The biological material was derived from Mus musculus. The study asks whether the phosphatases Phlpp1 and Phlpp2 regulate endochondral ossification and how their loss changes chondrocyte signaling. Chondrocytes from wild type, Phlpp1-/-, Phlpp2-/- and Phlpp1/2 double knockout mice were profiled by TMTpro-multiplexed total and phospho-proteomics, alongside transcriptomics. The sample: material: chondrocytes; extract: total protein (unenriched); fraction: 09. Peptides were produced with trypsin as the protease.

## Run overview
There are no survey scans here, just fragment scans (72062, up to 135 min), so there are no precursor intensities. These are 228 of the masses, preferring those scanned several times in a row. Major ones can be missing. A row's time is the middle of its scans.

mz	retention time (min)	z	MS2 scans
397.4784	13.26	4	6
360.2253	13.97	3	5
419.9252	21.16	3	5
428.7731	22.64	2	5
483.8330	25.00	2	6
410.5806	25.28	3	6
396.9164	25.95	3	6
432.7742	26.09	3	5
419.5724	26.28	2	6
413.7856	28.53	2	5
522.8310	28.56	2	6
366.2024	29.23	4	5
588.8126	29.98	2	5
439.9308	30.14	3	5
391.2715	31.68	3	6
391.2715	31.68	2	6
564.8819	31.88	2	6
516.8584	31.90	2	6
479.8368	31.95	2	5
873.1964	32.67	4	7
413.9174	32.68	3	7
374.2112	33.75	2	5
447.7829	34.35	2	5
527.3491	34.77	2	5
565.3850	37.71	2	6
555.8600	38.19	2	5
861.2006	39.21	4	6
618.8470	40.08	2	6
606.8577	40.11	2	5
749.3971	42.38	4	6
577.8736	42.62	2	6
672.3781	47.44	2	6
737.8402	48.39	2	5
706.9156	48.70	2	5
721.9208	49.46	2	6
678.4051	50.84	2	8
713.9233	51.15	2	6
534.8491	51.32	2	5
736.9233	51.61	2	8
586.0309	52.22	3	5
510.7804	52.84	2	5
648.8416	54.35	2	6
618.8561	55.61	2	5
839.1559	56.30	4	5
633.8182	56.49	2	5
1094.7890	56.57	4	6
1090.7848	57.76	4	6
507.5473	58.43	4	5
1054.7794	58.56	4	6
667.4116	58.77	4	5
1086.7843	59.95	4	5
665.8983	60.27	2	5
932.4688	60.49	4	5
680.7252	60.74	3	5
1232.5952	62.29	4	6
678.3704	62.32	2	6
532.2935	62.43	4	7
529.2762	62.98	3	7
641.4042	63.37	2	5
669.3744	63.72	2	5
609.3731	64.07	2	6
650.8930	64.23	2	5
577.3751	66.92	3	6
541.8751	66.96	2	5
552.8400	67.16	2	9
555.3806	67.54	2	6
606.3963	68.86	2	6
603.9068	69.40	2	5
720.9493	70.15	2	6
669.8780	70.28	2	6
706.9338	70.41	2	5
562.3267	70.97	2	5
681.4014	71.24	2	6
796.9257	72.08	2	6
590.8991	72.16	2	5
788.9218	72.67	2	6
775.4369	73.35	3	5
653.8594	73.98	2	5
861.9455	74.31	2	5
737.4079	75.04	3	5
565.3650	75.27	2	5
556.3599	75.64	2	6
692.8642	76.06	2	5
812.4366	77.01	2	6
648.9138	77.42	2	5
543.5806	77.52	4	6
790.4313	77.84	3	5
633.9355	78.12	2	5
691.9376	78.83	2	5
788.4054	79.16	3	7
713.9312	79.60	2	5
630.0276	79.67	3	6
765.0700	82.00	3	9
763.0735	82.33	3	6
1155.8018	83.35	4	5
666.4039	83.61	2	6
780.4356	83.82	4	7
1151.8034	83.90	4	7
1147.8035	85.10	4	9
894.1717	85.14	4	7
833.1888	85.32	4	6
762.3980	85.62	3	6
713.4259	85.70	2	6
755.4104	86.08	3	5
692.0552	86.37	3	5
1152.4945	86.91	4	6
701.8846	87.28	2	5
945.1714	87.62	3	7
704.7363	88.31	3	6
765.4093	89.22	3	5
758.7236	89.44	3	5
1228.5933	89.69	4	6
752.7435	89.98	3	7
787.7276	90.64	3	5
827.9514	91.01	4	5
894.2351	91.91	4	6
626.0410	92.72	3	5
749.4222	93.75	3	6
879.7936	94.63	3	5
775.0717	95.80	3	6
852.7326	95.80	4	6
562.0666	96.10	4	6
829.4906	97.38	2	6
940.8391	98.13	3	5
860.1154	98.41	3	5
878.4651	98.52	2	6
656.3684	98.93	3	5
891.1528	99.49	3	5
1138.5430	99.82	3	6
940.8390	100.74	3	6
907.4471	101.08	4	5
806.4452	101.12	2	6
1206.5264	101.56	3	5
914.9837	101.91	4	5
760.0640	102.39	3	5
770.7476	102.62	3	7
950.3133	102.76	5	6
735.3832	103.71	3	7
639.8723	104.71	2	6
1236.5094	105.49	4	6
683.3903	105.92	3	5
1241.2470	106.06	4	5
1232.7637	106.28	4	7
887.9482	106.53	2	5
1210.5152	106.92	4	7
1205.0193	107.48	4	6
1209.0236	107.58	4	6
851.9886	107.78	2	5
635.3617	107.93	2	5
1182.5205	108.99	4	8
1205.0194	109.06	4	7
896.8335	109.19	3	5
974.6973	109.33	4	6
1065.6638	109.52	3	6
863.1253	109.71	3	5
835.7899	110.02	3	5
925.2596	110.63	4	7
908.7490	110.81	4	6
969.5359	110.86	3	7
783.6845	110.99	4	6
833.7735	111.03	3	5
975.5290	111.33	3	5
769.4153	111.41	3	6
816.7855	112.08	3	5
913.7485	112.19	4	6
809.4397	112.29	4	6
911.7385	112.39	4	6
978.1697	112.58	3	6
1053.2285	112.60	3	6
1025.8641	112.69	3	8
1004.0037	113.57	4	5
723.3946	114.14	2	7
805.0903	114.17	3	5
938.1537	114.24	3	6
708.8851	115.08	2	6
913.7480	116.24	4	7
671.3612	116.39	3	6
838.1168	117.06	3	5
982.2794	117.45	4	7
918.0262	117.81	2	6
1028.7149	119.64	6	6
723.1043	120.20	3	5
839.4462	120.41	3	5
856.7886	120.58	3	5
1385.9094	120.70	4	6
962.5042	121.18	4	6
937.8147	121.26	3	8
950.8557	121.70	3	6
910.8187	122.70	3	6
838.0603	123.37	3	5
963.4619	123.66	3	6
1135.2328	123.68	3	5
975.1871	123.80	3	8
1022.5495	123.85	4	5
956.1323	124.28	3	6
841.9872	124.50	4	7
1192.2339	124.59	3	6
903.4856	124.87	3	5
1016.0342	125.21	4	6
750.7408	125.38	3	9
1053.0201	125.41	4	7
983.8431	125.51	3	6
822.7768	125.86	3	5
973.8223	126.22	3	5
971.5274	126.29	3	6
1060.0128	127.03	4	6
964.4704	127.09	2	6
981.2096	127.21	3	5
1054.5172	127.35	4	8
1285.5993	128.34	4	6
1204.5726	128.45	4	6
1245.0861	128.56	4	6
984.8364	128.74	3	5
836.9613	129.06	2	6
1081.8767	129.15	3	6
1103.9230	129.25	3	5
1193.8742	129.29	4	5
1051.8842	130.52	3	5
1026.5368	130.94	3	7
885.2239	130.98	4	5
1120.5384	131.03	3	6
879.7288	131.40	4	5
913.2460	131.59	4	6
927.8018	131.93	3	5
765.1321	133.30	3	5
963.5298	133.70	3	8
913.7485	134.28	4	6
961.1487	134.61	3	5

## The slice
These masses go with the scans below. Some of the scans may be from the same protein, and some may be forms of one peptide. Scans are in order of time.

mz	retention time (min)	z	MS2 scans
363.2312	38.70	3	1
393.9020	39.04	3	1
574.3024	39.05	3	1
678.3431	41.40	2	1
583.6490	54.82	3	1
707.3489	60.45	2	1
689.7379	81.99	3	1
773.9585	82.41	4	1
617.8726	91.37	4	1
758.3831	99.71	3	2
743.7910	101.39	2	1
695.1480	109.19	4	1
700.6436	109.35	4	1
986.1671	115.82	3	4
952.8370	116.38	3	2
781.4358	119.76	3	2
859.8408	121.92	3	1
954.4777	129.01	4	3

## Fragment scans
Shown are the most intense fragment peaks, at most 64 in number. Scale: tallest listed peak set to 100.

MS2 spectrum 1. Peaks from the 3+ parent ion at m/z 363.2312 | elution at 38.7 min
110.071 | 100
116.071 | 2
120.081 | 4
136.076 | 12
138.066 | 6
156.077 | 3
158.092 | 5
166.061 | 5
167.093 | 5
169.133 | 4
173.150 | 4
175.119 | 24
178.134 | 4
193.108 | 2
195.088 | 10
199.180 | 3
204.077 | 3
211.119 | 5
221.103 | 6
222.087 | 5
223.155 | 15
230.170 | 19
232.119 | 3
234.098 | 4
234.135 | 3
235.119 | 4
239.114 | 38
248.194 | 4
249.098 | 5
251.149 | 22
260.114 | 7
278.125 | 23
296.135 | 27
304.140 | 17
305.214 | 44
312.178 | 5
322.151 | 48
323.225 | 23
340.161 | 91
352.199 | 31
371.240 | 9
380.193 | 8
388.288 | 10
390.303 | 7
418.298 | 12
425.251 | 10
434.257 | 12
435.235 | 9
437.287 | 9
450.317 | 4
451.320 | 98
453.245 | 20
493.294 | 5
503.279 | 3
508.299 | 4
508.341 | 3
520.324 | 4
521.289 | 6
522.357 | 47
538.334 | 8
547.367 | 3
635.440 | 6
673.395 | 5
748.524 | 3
Matched peaks:
* 451.320 = y(1)
* 522.357 = y(2)
* 635.440 = y(3)
* 748.524 = y(4)
* 340.161 = b(3)
* 453.245 = b(4)
* 322.151 = b(3)-H2O
* 435.235 = b(4)-H2O
* 425.251 = a(4)
* 211.119 = internal TH-CO
* 221.103 = internal TH-H2O
* 223.155 = internal HL-CO
* 239.114 = internal TH
* 251.149 = internal HL
* 352.199 = internal THL
* 110.071 = immonium H
* 305.214 = intact tag
Best candidate: TTHLIAK(tmtpro), probability 70%; THTLIAK(tmtpro), probability 20%
Source protein: 26S proteasome non-ATPase regulatory subunit 12 (Psmd12, Q9D8W5) (or a close relative), if the peptide is right

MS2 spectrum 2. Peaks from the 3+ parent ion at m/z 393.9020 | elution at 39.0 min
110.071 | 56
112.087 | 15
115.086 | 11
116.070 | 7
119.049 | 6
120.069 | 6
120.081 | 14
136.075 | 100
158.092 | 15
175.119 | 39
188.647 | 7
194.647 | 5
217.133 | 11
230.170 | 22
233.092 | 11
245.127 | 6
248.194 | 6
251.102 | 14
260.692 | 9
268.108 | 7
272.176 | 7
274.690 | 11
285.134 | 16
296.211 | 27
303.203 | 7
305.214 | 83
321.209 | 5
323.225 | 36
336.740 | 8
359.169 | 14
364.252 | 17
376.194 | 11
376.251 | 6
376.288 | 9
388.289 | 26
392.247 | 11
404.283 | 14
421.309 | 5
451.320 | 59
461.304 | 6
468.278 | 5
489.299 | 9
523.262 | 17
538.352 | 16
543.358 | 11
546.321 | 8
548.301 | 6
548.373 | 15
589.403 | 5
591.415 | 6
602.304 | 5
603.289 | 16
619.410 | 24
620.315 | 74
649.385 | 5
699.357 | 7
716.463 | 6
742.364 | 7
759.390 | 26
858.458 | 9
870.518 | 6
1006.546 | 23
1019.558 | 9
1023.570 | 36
Matched peaks:
* 175.119 = y(1)
* 376.194 = y(3)
* 523.262 = y(4)
* 620.315 = y(5)
* 404.283 = b(1)
* 158.092 = y(1)-NH3
* 245.127 = y(2)-NH3
* 359.169 = y(3)-NH3
* 602.304 = y(5)-H2O
* 603.289 = y(5)-NH3
* 759.390 = y(6)-NH3
* 543.358 = b(2)-NH3
* 376.288 = a(1)
* 112.087 = immonium R-NH3
* 120.081 = immonium F
* 305.214 = intact tag
Best candidate: (tmtpro)-VRPFNSR, probability 99%
Source protein: Kinesin-like protein KIF1B (Kif1b, Q60575) (or a close relative)

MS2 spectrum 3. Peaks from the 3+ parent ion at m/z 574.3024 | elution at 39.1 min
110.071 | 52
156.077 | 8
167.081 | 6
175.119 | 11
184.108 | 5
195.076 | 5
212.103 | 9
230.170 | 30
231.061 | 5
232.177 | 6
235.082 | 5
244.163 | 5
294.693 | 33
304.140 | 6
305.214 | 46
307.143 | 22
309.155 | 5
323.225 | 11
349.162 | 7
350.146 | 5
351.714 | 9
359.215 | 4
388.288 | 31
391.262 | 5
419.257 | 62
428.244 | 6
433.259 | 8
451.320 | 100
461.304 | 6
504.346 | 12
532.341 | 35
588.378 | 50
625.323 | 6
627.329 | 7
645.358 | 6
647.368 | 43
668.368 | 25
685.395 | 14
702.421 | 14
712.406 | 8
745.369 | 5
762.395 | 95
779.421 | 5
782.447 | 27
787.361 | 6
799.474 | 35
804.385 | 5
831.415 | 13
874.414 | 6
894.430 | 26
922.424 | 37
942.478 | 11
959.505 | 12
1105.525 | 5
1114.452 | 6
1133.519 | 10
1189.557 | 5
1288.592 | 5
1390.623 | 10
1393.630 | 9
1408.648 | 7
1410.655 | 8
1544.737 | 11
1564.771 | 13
Matched peaks:
* 451.320 = y(1)
* 588.378 = y(2)
* 294.693 = y(2)²⁺
* 702.421 = y(3)
* 351.714 = y(3)²⁺
* 799.474 = y(4)
* 959.505 = y(5)
* 1189.557 = y(7)
* 419.257 = b(1)
* 532.341 = b(2)
* 647.368 = b(3)
* 762.395 = b(4)
* 922.424 = b(5)
* 1133.519 = b(7)
* 685.395 = y(3)-NH3
* 782.447 = y(4)-NH3
* 942.478 = y(5)-NH3
* 745.369 = b(4)-NH3
* 391.262 = a(1)
* 504.346 = a(2)
* 894.430 = a(5)
* 1105.525 = a(7)
* 184.108 = internal PN-CO
* 212.103 = internal PN
* 231.061 = internal DD
* 349.162 = internal PNH
* 110.071 = immonium H
* 305.214 = intact tag
Best candidate: (tmtpro)-NIDDC(cam)PNHK(tmtpro), probability 99%
Source protein: Neurogenic locus notch homolog protein 2 (Notch2, O35516)

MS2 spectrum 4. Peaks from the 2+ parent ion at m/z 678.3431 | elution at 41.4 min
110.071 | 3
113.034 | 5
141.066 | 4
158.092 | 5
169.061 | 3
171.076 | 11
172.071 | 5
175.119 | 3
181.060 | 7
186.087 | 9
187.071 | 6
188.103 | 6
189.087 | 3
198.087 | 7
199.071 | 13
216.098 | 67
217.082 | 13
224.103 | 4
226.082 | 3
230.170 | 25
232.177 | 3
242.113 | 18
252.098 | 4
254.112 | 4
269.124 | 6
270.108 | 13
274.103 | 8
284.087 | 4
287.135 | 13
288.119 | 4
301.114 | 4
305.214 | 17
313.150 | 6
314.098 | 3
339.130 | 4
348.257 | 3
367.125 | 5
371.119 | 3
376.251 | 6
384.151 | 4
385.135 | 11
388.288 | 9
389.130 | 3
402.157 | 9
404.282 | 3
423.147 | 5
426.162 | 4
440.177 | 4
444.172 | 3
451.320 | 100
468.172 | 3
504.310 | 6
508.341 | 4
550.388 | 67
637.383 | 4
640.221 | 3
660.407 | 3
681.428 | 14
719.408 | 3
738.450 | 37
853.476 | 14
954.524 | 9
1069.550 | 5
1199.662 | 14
Matched peaks:
* 451.320 = y(1)
* 550.388 = y(2)
* 681.428 = y(3)
* 738.450 = y(4)
* 853.476 = y(5)
* 954.524 = y(6)
* 1069.550 = y(7)
* 216.098 = b(2)
* 287.135 = b(3)
* 198.087 = b(2)-H2O
* 199.071 = b(2)-NH3
* 269.124 = b(3)-H2O
* 270.108 = b(3)-NH3
* 384.151 = b(4)-H2O
* 385.135 = b(4)-NH3
* 188.103 = a(2)
* 158.092 = internal NA-CO
* 186.087 = internal NA
* 187.071 = internal AD
* 189.087 = internal DT-CO
* 217.082 = internal DT
* 274.103 = internal TDG
* 288.119 = internal ADT
* 301.114 = internal NAD
* 389.130 = internal DTDG
* 305.214 = intact tag
Best candidate: TNADTDGMVK(tmtpro), probability 99%
Source protein: Dihydrolipoyl dehydrogenase, mitochondrial (Dld, O08749)

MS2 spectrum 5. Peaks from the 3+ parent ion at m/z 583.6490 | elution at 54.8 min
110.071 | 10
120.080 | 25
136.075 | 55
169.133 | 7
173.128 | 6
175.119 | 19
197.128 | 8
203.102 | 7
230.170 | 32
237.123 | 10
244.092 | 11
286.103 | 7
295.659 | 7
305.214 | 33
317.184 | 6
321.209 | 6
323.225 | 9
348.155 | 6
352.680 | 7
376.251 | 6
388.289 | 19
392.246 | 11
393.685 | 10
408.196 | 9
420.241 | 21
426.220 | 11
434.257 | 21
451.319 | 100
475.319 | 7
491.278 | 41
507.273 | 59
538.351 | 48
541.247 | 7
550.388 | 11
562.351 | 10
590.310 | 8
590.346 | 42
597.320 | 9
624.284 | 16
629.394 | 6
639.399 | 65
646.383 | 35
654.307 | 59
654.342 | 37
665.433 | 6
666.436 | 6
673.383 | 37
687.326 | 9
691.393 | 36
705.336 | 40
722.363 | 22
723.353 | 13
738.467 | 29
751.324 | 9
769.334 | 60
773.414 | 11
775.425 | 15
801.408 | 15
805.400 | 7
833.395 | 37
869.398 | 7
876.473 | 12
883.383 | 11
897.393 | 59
Matched peaks:
* 451.319 = y(1)
* 538.351 = y(2)
* 639.399 = y(3)
* 738.467 = y(4)
* 392.246 = b(1)
* 507.273 = b(2)
* 654.307 = b(3)
* 769.334 = b(4)
* 897.393 = b(5)
* 590.310 = b(3)-CH4SO
* 705.336 = b(4)-CH4SO
* 751.324 = b(4)-H2O
* 833.395 = b(5)-CH4SO
* 869.398 = a(5)
* 305.214 = intact tag
Best candidate: (tmtpro)-SDM(ox)DQIVTSK(tmtpro) selected as M+1, probability 90%
Source protein: Protein Niban 1 (Niban1, Q3UW53)

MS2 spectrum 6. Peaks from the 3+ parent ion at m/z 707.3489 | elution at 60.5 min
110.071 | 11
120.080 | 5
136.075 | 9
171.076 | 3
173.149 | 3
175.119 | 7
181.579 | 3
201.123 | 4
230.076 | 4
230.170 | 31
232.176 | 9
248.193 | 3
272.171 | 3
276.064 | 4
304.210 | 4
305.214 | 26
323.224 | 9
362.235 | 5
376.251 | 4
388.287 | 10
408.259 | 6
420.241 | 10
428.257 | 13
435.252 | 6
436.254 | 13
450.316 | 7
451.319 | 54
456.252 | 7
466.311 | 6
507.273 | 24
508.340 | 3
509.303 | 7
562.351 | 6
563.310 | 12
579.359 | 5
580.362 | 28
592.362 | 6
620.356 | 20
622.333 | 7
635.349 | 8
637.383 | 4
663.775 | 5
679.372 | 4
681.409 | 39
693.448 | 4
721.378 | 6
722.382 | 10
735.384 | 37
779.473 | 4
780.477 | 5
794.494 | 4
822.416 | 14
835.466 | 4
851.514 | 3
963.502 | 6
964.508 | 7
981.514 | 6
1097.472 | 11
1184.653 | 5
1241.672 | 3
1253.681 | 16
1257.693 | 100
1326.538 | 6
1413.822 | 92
Matched peaks:
* 451.319 = y(1)
* 580.362 = y(2)
* 681.409 = y(3)
* 794.494 = y(4)
* 420.241 = b(1)
* 507.273 = b(2)
* 620.356 = b(3)
* 735.384 = b(4)
* 822.416 = b(5)
* 1097.472 = b(7)
* 1326.538 = b(9)
* 562.351 = y(2)-H2O
* 592.362 = a(3)
* 305.214 = intact tag
Best candidate: (tmtpro)-DSIDSC(cam)DNDITEK(tmtpro), probability 99%
Source protein: Rab11 family-interacting protein 4 (Rab11fip4, Q8BQP8)
Probable second peptide in the scan: (tmtpro)-MQASIEK(tmtpro)/2 at m/z 707.91, with b(3) 635.349, y(3) 693.448, b(4) 722.382, y(4) 780.477, b(5) 835.466, y(5) 851.514, b(6) 964.508

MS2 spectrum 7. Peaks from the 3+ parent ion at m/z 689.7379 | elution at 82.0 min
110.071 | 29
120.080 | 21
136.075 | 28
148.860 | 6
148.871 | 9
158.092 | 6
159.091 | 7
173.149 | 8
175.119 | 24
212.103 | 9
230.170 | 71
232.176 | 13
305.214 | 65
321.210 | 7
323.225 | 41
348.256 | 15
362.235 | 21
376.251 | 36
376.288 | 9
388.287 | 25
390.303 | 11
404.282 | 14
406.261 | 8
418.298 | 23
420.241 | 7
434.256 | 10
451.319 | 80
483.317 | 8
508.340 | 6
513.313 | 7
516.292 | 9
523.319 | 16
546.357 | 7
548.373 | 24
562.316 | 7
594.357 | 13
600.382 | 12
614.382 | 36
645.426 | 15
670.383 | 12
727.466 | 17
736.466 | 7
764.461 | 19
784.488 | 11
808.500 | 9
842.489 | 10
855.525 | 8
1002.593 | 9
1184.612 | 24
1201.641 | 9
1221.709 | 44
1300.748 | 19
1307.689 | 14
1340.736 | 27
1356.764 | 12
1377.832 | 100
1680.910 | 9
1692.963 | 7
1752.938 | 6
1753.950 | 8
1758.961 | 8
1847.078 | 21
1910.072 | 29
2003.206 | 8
Matched peaks:
* 451.319 = y(1)
* 614.382 = y(2)
* 727.466 = y(3)
* 842.489 = y(4)
* 418.298 = b(1)
* 483.317 = b(3)²⁺
* 1340.736 = b(6)
* 390.303 = a(1)
* 136.075 = immonium Y
* 305.214 = intact tag
Best candidate: (tmtpro)-LK(tmtpro)DEMDLYK(tmtpro), probability 99%
Source protein: Rab11 family-interacting protein 4 (Rab11fip4, Q8BQP8)

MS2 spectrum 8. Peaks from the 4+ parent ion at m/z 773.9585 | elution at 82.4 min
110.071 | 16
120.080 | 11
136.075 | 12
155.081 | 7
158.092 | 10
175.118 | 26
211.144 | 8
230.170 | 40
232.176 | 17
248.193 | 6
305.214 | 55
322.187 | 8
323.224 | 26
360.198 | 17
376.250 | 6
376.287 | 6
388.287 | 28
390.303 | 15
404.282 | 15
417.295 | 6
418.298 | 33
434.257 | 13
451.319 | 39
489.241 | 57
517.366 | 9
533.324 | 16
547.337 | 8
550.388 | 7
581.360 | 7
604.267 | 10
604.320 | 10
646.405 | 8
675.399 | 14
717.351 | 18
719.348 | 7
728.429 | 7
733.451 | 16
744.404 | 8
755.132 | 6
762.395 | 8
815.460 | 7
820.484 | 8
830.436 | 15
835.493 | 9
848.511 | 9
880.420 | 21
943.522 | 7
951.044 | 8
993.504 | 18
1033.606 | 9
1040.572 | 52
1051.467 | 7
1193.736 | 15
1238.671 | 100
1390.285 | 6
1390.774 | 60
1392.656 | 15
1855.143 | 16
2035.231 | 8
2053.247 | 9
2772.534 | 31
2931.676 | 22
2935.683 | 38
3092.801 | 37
Matched peaks:
* 175.118 = y(1)
* 360.198 = y(3)
* 489.241 = y(4)
* 604.267 = y(5)
* 717.351 = y(6)
* 830.436 = y(7)
* 943.522 = y(8)
* 1040.572 = y(9)
* 1238.671 = y(11)
* 404.282 = b(1)
* 533.324 = b(2)
* 646.405 = b(3)
* 1193.736 = b(5)
* 1855.143 = b(8)
* 2053.247 = b(10)
* 755.132 = b(12)³⁺
* 158.092 = y(1)-NH3
* 2035.231 = b(10)-H2O
* 376.287 = a(1)
* 3092.801 = parent
* 305.214 = intact tag
Best candidate: (tmtpro)-VELK(tmtpro)DQTK(tmtpro)PTPLILDEQGR, probability 99%
Source protein: U4/U6 small nuclear ribonucleoprotein Prp3 (Prpf3, Q922U1)

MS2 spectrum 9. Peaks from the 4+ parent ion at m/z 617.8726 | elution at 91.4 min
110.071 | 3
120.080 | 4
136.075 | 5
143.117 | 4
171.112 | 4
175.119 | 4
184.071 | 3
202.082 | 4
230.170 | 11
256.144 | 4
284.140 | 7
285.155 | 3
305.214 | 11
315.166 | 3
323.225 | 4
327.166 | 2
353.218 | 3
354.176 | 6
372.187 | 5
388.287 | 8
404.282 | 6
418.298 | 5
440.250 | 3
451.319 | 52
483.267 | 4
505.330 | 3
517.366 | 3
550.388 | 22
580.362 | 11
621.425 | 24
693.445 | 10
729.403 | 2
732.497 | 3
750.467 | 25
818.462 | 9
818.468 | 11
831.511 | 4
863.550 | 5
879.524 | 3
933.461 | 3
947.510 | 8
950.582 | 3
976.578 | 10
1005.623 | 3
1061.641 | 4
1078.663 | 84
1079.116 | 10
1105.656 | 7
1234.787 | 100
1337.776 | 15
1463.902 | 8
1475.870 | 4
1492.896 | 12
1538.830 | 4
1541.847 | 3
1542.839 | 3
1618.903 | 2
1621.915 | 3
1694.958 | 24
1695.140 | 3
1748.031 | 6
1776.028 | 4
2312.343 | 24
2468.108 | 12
Matched peaks:
* 451.319 = y(1)
* 580.362 = y(2)
* 693.445 = y(3)
* 879.524 = y(4)
* 976.578 = y(5)
* 818.468 = b(4)
* 947.510 = b(5)
* 1492.896 = b(7)
* 1776.028 = b(9)
* 1748.031 = y(9)-H2O
* 1475.870 = b(7)-NH3
* 305.214 = intact tag
Best candidate: (tmtpro)-RELDELK(tmtpro)PWIEK(tmtpro), probability 99%
Source protein: U4/U6 small nuclear ribonucleoprotein Prp3 (Prpf3, Q922U1)

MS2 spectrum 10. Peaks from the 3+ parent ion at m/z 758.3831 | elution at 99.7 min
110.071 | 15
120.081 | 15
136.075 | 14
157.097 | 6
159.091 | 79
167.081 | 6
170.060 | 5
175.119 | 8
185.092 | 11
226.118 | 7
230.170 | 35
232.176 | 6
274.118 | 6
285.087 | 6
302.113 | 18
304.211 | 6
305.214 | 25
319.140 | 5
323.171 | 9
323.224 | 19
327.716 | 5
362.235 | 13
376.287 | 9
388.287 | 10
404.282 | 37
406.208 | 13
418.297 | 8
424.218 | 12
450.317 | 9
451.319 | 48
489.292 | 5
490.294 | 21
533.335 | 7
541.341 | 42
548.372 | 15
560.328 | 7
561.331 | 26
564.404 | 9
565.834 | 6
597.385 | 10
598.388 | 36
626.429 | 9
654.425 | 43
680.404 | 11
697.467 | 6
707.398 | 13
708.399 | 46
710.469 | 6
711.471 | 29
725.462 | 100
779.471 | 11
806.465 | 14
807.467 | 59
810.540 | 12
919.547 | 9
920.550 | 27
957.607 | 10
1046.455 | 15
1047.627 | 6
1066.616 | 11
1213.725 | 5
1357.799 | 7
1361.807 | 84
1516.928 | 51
Matched peaks:
* 319.140 = y(2)
* 404.282 = b(1)
* 541.341 = b(2)
* 654.425 = b(3)
* 327.716 = b(3)²⁺
* 725.462 = b(4)
* 1047.627 = b(7)
* 302.113 = y(2)-NH3
* 565.834 = b(8)-H2O²⁺
* 376.287 = a(1)
* 626.429 = a(3)
* 697.467 = a(4)
* 323.171 = internal PPQ
* 424.218 = internal PPQT
* 110.071 = immonium H
* 136.075 = immonium Y
* 159.091 = immonium W
* 305.214 = intact tag
Best candidate: (tmtpro)-VHLAPPQTWTGYDPSWN, probability 90%
Source protein: Alpha-1,3-mannosyl-glycoprotein 2-beta-N-acetylglucosaminyltransferase (Mgat1, P27808)

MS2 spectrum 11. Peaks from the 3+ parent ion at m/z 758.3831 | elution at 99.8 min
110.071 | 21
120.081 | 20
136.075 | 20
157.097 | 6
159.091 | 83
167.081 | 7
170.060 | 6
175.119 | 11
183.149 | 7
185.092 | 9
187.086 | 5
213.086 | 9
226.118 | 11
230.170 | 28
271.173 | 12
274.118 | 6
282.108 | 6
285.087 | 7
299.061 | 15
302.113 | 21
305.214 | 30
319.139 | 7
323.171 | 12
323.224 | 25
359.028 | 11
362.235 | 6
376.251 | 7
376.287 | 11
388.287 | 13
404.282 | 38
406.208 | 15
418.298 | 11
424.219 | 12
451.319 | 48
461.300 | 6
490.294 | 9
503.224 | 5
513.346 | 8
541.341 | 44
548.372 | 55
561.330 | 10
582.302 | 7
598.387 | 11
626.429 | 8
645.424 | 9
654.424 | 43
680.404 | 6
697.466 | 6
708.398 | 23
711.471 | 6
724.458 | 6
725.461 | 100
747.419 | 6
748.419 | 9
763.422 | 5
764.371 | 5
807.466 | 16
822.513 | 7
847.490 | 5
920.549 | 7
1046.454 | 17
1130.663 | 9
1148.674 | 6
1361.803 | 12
The same precursor as scan 10 and at about the same time. The peaks in common include that scan's b(1), b(2), b(3), b(4) and y(2).
Matched peaks:
* 319.139 = y(2)
* 503.224 = y(4)
* 404.282 = b(1)
* 541.341 = b(2)
* 271.173 = b(2)²⁺
* 654.424 = b(3)
* 725.461 = b(4)
* 822.513 = b(5)
* 1148.674 = b(8)
* 302.113 = y(2)-NH3
* 1130.663 = b(8)-H2O
* 376.287 = a(1)
* 513.346 = a(2)
* 626.429 = a(3)
* 697.466 = a(4)
* 157.097 = internal PS-CO
* 167.081 = internal PS-H2O
* 185.092 = internal PS
* 213.086 = internal DP
* 226.118 = internal PQ
* 274.118 = internal SW
* 323.171 = internal PPQ
* 424.219 = internal PPQT
* 110.071 = immonium H
* 136.075 = immonium Y
* 159.091 = immonium W
* 305.214 = intact tag
Best candidate: (tmtpro)-VHLAPPQTWTGYDPSWN, probability 99%
Source protein: Alpha-1,3-mannosyl-glycoprotein 2-beta-N-acetylglucosaminyltransferase (Mgat1, P27808)

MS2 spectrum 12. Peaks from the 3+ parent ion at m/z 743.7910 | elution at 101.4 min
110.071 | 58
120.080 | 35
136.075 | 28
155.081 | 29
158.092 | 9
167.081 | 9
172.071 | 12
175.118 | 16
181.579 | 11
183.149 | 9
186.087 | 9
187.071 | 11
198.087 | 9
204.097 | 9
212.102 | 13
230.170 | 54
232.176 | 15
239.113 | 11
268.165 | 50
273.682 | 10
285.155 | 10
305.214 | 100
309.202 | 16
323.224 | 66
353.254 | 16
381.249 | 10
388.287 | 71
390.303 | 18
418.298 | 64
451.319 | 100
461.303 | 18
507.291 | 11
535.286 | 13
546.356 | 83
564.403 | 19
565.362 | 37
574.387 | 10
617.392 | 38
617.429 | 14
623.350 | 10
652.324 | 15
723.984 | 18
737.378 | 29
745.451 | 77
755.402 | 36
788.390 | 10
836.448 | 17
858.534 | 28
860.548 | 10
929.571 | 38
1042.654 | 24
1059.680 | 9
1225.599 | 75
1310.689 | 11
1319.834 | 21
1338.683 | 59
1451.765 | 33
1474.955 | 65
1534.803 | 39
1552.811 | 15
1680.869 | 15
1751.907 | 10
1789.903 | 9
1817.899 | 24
Matched peaks:
* 204.097 = y(2)
* 755.402 = y(8)
* 418.298 = b(1)
* 546.356 = b(2)
* 617.392 = b(3)
* 745.451 = b(4)
* 858.534 = b(5)
* 929.571 = b(6)
* 1042.654 = b(7)
* 1474.955 = b(8)
* 186.087 = y(2)-H2O
* 187.071 = y(2)-NH3
* 390.303 = a(1)
* 268.165 = internal PGL
* 285.155 = internal IGN
* 381.249 = internal PGLI
* 617.429 = internal ALK(tmtpro)
* 305.214 = intact tag
Best candidate: (tmtpro)-IQAQLALK(tmtpro)PGLIGNAN, probability 99%
Source protein: U4/U6 small nuclear ribonucleoprotein Prp3 (Prpf3, Q922U1)

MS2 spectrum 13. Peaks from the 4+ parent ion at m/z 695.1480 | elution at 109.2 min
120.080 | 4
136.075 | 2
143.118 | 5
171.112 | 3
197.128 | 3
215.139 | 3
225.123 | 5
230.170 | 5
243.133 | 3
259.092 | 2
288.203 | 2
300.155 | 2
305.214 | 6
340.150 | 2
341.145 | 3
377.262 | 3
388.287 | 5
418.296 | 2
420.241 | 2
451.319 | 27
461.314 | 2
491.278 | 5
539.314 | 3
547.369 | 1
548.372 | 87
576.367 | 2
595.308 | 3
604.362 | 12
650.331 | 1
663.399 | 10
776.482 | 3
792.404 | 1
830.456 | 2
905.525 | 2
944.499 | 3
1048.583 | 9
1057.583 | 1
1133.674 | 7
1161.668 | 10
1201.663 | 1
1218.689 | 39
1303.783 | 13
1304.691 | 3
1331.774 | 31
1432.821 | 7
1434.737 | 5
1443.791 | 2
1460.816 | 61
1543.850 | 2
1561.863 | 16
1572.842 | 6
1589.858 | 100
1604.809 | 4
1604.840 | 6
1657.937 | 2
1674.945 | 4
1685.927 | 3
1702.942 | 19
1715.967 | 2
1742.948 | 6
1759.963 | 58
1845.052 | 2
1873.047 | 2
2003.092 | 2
Matched peaks:
* 451.319 = y(1)
* 548.372 = y(2)
* 663.399 = y(3)
* 776.482 = y(4)
* 905.525 = y(5)
* 461.314 = b(1)
* 1048.583 = b(6)
* 1161.668 = b(7)
* 1218.689 = b(8)
* 1331.774 = b(9)
* 1460.816 = b(10)
* 1589.858 = b(11)
* 1702.942 = b(12)
* 1759.963 = b(13)
* 1873.047 = b(14)
* 1201.663 = b(8)-NH3
* 1443.791 = b(10)-NH3
* 1572.842 = b(11)-NH3
* 1685.927 = b(12)-NH3
* 1742.948 = b(13)-NH3
* 1133.674 = a(7)
* 1303.783 = a(9)
* 1432.821 = a(10)
* 1561.863 = a(11)
* 1674.945 = a(12)
* 1845.052 = a(14)
* 143.118 = internal LG-CO
* 171.112 = internal LG
* 215.139 = internal LE-CO
* 225.123 = internal LE-H2O
* 243.133 = internal LE
* 259.092 = internal EE
* 300.155 = internal GLE
* 120.080 = immonium F
* 305.214 = intact tag
Best candidate: (tmtpro)-RPFTQNLGLEELGIELDPK(tmtpro), probability 99%
Source protein: Dihydrolipoyl dehydrogenase, mitochondrial (Dld, O08749)

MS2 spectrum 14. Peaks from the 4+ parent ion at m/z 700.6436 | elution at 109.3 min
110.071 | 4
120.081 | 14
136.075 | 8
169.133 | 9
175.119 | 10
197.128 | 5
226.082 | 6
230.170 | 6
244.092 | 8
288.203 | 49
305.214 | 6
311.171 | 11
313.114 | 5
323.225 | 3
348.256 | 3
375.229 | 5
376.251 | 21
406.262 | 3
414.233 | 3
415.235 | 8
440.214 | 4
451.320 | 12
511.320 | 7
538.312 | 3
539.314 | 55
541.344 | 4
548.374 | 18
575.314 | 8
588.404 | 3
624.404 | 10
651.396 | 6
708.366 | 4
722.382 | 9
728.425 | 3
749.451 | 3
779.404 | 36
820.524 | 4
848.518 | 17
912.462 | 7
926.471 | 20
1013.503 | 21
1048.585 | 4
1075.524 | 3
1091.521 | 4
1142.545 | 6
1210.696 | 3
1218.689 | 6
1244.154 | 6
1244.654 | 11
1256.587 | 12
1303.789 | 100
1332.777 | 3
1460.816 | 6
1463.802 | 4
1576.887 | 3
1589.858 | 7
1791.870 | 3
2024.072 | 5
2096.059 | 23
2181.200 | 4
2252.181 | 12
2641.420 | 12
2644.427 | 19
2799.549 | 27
Matched peaks:
* 451.320 = y(1)
* 548.374 = y(2)
* 1210.696 = y(8)
* 1048.585 = b(6)
* 1218.689 = b(8)
* 1460.816 = b(10)
* 1589.858 = b(11)
* 2024.072 = b(15)
* 2252.181 = b(17)
* 541.344 = b(2)-NH3
* 2799.549 = parent
* 120.081 = immonium F
* 305.214 = intact tag
Best candidate: (tmtpro)-RPFTQNLGLEELGIELDPK(tmtpro) and a sodium ion in place of a proton (+21.982 Da), position not fixed by the fragments, probability 40%
Source protein: Dihydrolipoyl dehydrogenase, mitochondrial (Dld, O08749), if the peptide is right

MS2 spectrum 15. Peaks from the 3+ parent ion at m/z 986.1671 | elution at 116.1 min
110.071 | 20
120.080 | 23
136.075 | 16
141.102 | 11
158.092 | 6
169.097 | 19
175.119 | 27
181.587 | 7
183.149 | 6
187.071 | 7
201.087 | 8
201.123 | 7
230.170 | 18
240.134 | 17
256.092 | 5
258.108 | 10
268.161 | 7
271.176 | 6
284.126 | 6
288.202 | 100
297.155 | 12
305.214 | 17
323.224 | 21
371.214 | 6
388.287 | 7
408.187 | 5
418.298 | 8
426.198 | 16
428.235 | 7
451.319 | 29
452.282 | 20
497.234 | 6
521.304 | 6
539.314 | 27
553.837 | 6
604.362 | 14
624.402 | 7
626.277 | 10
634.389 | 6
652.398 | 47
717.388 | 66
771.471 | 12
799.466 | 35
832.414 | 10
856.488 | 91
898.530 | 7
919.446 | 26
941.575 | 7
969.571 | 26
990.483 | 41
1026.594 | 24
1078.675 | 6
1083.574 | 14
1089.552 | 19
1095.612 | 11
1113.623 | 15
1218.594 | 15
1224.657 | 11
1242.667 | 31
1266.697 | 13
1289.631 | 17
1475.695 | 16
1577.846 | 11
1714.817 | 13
Matched peaks:
* 175.119 = y(1)
* 288.202 = y(2)
* 717.388 = y(7)
* 832.414 = y(8)
* 919.446 = y(9)
* 990.483 = y(10)
* 1089.552 = y(11)
* 1218.594 = y(12)
* 1289.631 = y(13)
* 1475.695 = y(15)
* 1714.817 = y(18)
* 452.282 = b(1)
* 539.314 = b(2)
* 652.398 = b(3)
* 799.466 = b(4)
* 856.488 = b(5)
* 969.571 = b(6)
* 1026.594 = b(7)
* 1113.623 = b(8)
* 1242.667 = b(9)
* 158.092 = y(1)-NH3
* 271.176 = y(2)-NH3
* 521.304 = b(2)-H2O
* 634.389 = b(3)-H2O
* 1095.612 = b(8)-H2O
* 1224.657 = b(9)-H2O
* 624.402 = a(3)
* 771.471 = a(4)
* 941.575 = a(6)
* 141.102 = internal PA-CO
* 169.097 = internal PA
* 187.071 = internal GE
* 201.087 = internal EA
* 201.123 = internal SL
* 240.134 = internal PAA
* 258.108 = internal AGE
* 297.155 = internal PAAG
* 426.198 = internal PAAGE
* 497.234 = internal PAAGEA
* 120.080 = immonium F
* 305.214 = intact tag
Best candidate: (tmtpro)-FSLFGLGSEPAAGEAEVASDGGTVDLR, probability 99%
Source protein: Golgi-resident adenosine 3',5'-bisphosphate 3'-phosphatase (Bpnt2, Q80V26)

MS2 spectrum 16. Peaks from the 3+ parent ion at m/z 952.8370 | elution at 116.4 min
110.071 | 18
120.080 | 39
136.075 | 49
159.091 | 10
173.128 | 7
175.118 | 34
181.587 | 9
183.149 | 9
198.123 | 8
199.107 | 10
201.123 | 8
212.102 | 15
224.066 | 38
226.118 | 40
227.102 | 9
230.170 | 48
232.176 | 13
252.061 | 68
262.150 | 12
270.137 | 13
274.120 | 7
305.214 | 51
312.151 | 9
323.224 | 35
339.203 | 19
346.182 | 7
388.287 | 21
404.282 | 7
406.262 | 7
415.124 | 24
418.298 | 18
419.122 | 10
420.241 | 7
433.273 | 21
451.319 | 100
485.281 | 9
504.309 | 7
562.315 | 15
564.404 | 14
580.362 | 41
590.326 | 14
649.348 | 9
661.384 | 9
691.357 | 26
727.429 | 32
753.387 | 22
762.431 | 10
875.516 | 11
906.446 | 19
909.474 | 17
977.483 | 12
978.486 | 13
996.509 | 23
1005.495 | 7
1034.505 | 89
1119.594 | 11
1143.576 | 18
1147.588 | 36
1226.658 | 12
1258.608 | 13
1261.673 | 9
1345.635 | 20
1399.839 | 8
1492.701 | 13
Matched peaks:
* 451.319 = y(1)
* 580.362 = y(2)
* 727.429 = y(3)
* 485.281 = y(5)²⁺
* 433.273 = b(1)
* 562.315 = b(2)
* 691.357 = b(3)
* 906.446 = b(5)
* 977.483 = b(6)
* 1034.505 = b(7)
* 1147.588 = b(8)
* 1119.594 = a(8)
* 339.203 = internal IPQ
* 419.122 = internal C(cam)EE
* 120.080 = immonium F
* 305.214 = intact tag
* 978.486 = b(6) 13C
Best candidate: (tmtpro)-QEESQAGIIPQLC(cam)EELFEK(tmtpro), probability 99%
Source protein: Kinesin-like protein KIF1B (Kif1b, Q60575)

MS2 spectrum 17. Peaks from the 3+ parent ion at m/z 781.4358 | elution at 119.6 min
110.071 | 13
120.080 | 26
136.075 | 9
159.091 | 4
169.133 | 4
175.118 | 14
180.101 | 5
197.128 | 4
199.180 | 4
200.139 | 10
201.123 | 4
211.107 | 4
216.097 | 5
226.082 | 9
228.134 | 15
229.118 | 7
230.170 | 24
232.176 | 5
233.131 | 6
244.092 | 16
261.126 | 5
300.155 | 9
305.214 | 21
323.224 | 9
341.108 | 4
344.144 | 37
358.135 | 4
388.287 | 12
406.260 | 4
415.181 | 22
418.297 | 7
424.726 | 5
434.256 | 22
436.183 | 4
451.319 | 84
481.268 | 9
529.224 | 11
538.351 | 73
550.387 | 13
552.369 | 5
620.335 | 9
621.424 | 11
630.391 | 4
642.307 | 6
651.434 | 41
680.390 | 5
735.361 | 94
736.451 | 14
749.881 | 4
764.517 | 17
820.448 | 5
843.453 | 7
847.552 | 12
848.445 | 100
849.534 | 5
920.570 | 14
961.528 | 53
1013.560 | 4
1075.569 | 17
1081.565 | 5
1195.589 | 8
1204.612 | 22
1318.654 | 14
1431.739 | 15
Matched peaks:
* 451.319 = y(1)
* 538.351 = y(2)
* 651.434 = y(3)
* 764.517 = y(4)
* 434.256 = b(1)
* 620.335 = b(2)
* 735.361 = b(3)
* 848.445 = b(4)
* 961.528 = b(5)
* 1075.569 = b(6)
* 1204.612 = b(7)
* 1318.654 = b(8)
* 1431.739 = b(9)
* 847.552 = y(5)-CH4SO
* 406.260 = a(1)
* 820.448 = a(4)
* 200.139 = internal LN-CO
* 201.123 = internal LS
* 216.097 = internal NE-CO
* 226.082 = internal NE-H2O
* 228.134 = internal LN
* 229.118 = internal DL
* 233.131 = internal IM(ox)-CO
* 244.092 = internal NE
* 261.126 = internal IM(ox)
* 358.135 = internal NEN
* 159.091 = immonium W
* 305.214 = intact tag
Best candidate: (tmtpro)-EWDLLNENIM(ox)LLSK(tmtpro), probability 99%
Source protein: 26S proteasome non-ATPase regulatory subunit 12 (Psmd12, Q9D8W5)

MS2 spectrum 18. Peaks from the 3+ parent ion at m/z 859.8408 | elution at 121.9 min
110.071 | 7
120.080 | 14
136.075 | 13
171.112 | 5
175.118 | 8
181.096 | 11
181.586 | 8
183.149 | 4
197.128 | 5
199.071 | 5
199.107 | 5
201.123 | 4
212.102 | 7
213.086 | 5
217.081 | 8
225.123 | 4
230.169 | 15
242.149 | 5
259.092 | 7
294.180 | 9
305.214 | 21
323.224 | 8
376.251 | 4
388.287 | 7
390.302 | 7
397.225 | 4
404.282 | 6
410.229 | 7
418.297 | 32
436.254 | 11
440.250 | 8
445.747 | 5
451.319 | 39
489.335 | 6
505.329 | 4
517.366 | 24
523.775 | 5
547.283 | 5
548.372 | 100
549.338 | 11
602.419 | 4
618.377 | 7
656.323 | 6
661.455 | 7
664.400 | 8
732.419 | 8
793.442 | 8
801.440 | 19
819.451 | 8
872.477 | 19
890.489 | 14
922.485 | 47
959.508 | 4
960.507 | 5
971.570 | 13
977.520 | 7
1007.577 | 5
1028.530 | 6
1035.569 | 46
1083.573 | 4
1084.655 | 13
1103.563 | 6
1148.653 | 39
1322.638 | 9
Matched peaks:
* 451.319 = y(1)
* 548.372 = y(2)
* 661.455 = y(3)
* 418.297 = b(1)
* 517.366 = b(2)
* 664.400 = b(3)
* 793.442 = b(4)
* 922.485 = b(5)
* 1035.569 = b(6)
* 1148.653 = b(7)
* 971.570 = b(6)-CH4SO
* 1084.655 = b(7)-CH4SO
* 390.302 = a(1)
* 1007.577 = a(6)
* 171.112 = internal PT-CO
* 181.096 = internal PT-H2O
* 199.071 = internal TD-H2O
* 199.107 = internal PT
* 217.081 = internal TD
* 242.149 = internal LQ
* 259.092 = internal EE
* 440.250 = internal PTLQ
* 656.323 = internal PTLQTD
* 305.214 = intact tag
Best candidate: (tmtpro)-LVM(ox)EELLPTLQTDLLPK(tmtpro), probability 99%
Source protein: Protein Niban 1 (Niban1, Q3UW53)

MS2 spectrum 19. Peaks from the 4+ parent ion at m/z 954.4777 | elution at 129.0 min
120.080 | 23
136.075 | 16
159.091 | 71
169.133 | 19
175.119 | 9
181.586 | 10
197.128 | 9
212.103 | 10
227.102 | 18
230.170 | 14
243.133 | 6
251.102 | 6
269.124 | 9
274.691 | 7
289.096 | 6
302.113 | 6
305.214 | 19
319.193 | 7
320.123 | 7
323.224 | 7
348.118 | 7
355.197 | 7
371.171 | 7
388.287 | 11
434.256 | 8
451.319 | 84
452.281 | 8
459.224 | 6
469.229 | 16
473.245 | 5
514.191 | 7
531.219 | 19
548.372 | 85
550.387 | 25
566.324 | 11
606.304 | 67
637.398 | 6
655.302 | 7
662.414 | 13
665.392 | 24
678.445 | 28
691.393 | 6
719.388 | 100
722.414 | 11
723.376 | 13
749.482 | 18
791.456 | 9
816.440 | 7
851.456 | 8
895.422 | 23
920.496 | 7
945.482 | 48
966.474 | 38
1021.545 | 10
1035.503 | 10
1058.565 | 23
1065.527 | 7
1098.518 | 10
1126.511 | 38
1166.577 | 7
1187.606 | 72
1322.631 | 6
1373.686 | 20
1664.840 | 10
Matched peaks:
* 451.319 = y(1)
* 548.372 = y(2)
* 274.691 = y(2)²⁺
* 662.414 = y(3)
* 791.456 = y(4)
* 920.496 = y(5)
* 1021.545 = y(6)
* 1664.840 = y(12)
* 434.256 = b(1)
* 606.304 = b(3)
* 719.388 = b(4)
* 816.440 = b(5)
* 945.482 = b(6)
* 1058.565 = b(7)
* 1187.606 = b(8)
* 1373.686 = b(9)
* 691.393 = a(4)
* 212.103 = internal PN
* 227.102 = internal PE
* 243.133 = internal EI
* 251.102 = internal SY
* 269.124 = internal PNG
* 302.113 = internal WD
* 320.123 = internal GFD
* 469.229 = internal PEIE
* 531.219 = internal PNGFD
* 655.302 = internal PEIEW
* 120.080 = immonium F
* 136.075 = immonium Y
* 159.091 = immonium W
* 305.214 = intact tag
Best candidate: (tmtpro)-EGDIPEIEWWDSYIIPNGFDLTEENPK(tmtpro), probability 99%
Source protein: U4/U6 small nuclear ribonucleoprotein Prp3 (Prpf3, Q922U1)

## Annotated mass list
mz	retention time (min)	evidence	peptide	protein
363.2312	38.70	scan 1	TTHLIAK(tmtpro) (uncertain)	Psmd12 (or a close relative), if the peptide is right
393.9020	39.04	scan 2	(tmtpro)-VRPFNSR	Kif1b (or a close relative)
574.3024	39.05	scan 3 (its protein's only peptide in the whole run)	(tmtpro)-NIDDC(cam)PNHK(tmtpro)	Notch2 (rests on one peptide)
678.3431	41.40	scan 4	TNADTDGMVK(tmtpro)	Dld
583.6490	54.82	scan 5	(tmtpro)-SDM(ox)DQIVTSK(tmtpro) selected as M+1	Niban1
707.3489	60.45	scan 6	(tmtpro)-DSIDSC(cam)DNDITEK(tmtpro)	Rab11fip4
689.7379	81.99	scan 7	(tmtpro)-LK(tmtpro)DEMDLYK(tmtpro)	Rab11fip4
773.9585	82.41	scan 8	(tmtpro)-VELK(tmtpro)DQTK(tmtpro)PTPLILDEQGR	Prpf3
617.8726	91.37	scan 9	(tmtpro)-RELDELK(tmtpro)PWIEK(tmtpro)	Prpf3
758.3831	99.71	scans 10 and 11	(tmtpro)-VHLAPPQTWTGYDPSWN	Mgat1
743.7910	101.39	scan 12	(tmtpro)-IQAQLALK(tmtpro)PGLIGNAN	Prpf3
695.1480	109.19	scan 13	(tmtpro)-RPFTQNLGLEELGIELDPK(tmtpro)	Dld
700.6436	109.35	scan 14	(tmtpro)-RPFTQNLGLEELGIELDPK(tmtpro) with a sodium ion in place of a proton (+21.982 Da); the site is not settled (only a guess)	Dld, if the peptide is right
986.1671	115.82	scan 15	(tmtpro)-FSLFGLGSEPAAGEAEVASDGGTVDLR	Bpnt2
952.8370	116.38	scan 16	(tmtpro)-QEESQAGIIPQLC(cam)EELFEK(tmtpro)	Kif1b
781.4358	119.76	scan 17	(tmtpro)-EWDLLNENIM(ox)LLSK(tmtpro)	Psmd12
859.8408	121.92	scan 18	(tmtpro)-LVM(ox)EELLPTLQTDLLPK(tmtpro)	Niban1
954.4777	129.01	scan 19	(tmtpro)-EGDIPEIEWWDSYIIPNGFDLTEENPK(tmtpro)	Prpf3

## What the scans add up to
- Scans 2 and 16: 2 peptides of Kinesin-like protein KIF1B (Kif1b, Q60575). These scans cover residues 12-18 and 111-129 of its 1816 residues. 1 of the peptides could also come from a close relative.
- Scans 4 and 13: 2 peptides of Dihydrolipoyl dehydrogenase, mitochondrial (Dld, O08749). These scans cover residues 316-334 and 431-440 of its 509 residues. Scan 14 may belong here too.
- Scans 5 and 18: 2 peptides of Protein Niban 1 (Niban1, Q3UW53). These scans cover residues 243-259 and 310-319 of its 926 residues.
- Scans 6 and 7: 2 peptides of Rab11 family-interacting protein 4 (Rab11fip4, Q8BQP8). These scans cover residues 330-342 and 467-475 of its 635 residues.
- Scans 8, 9, 12 and 19: 4 peptides of U4/U6 small nuclear ribonucleoprotein Prp3 (Prpf3, Q922U1). These scans cover residues 6-17, 213-228, 245-263 and 381-407 of its 683 residues.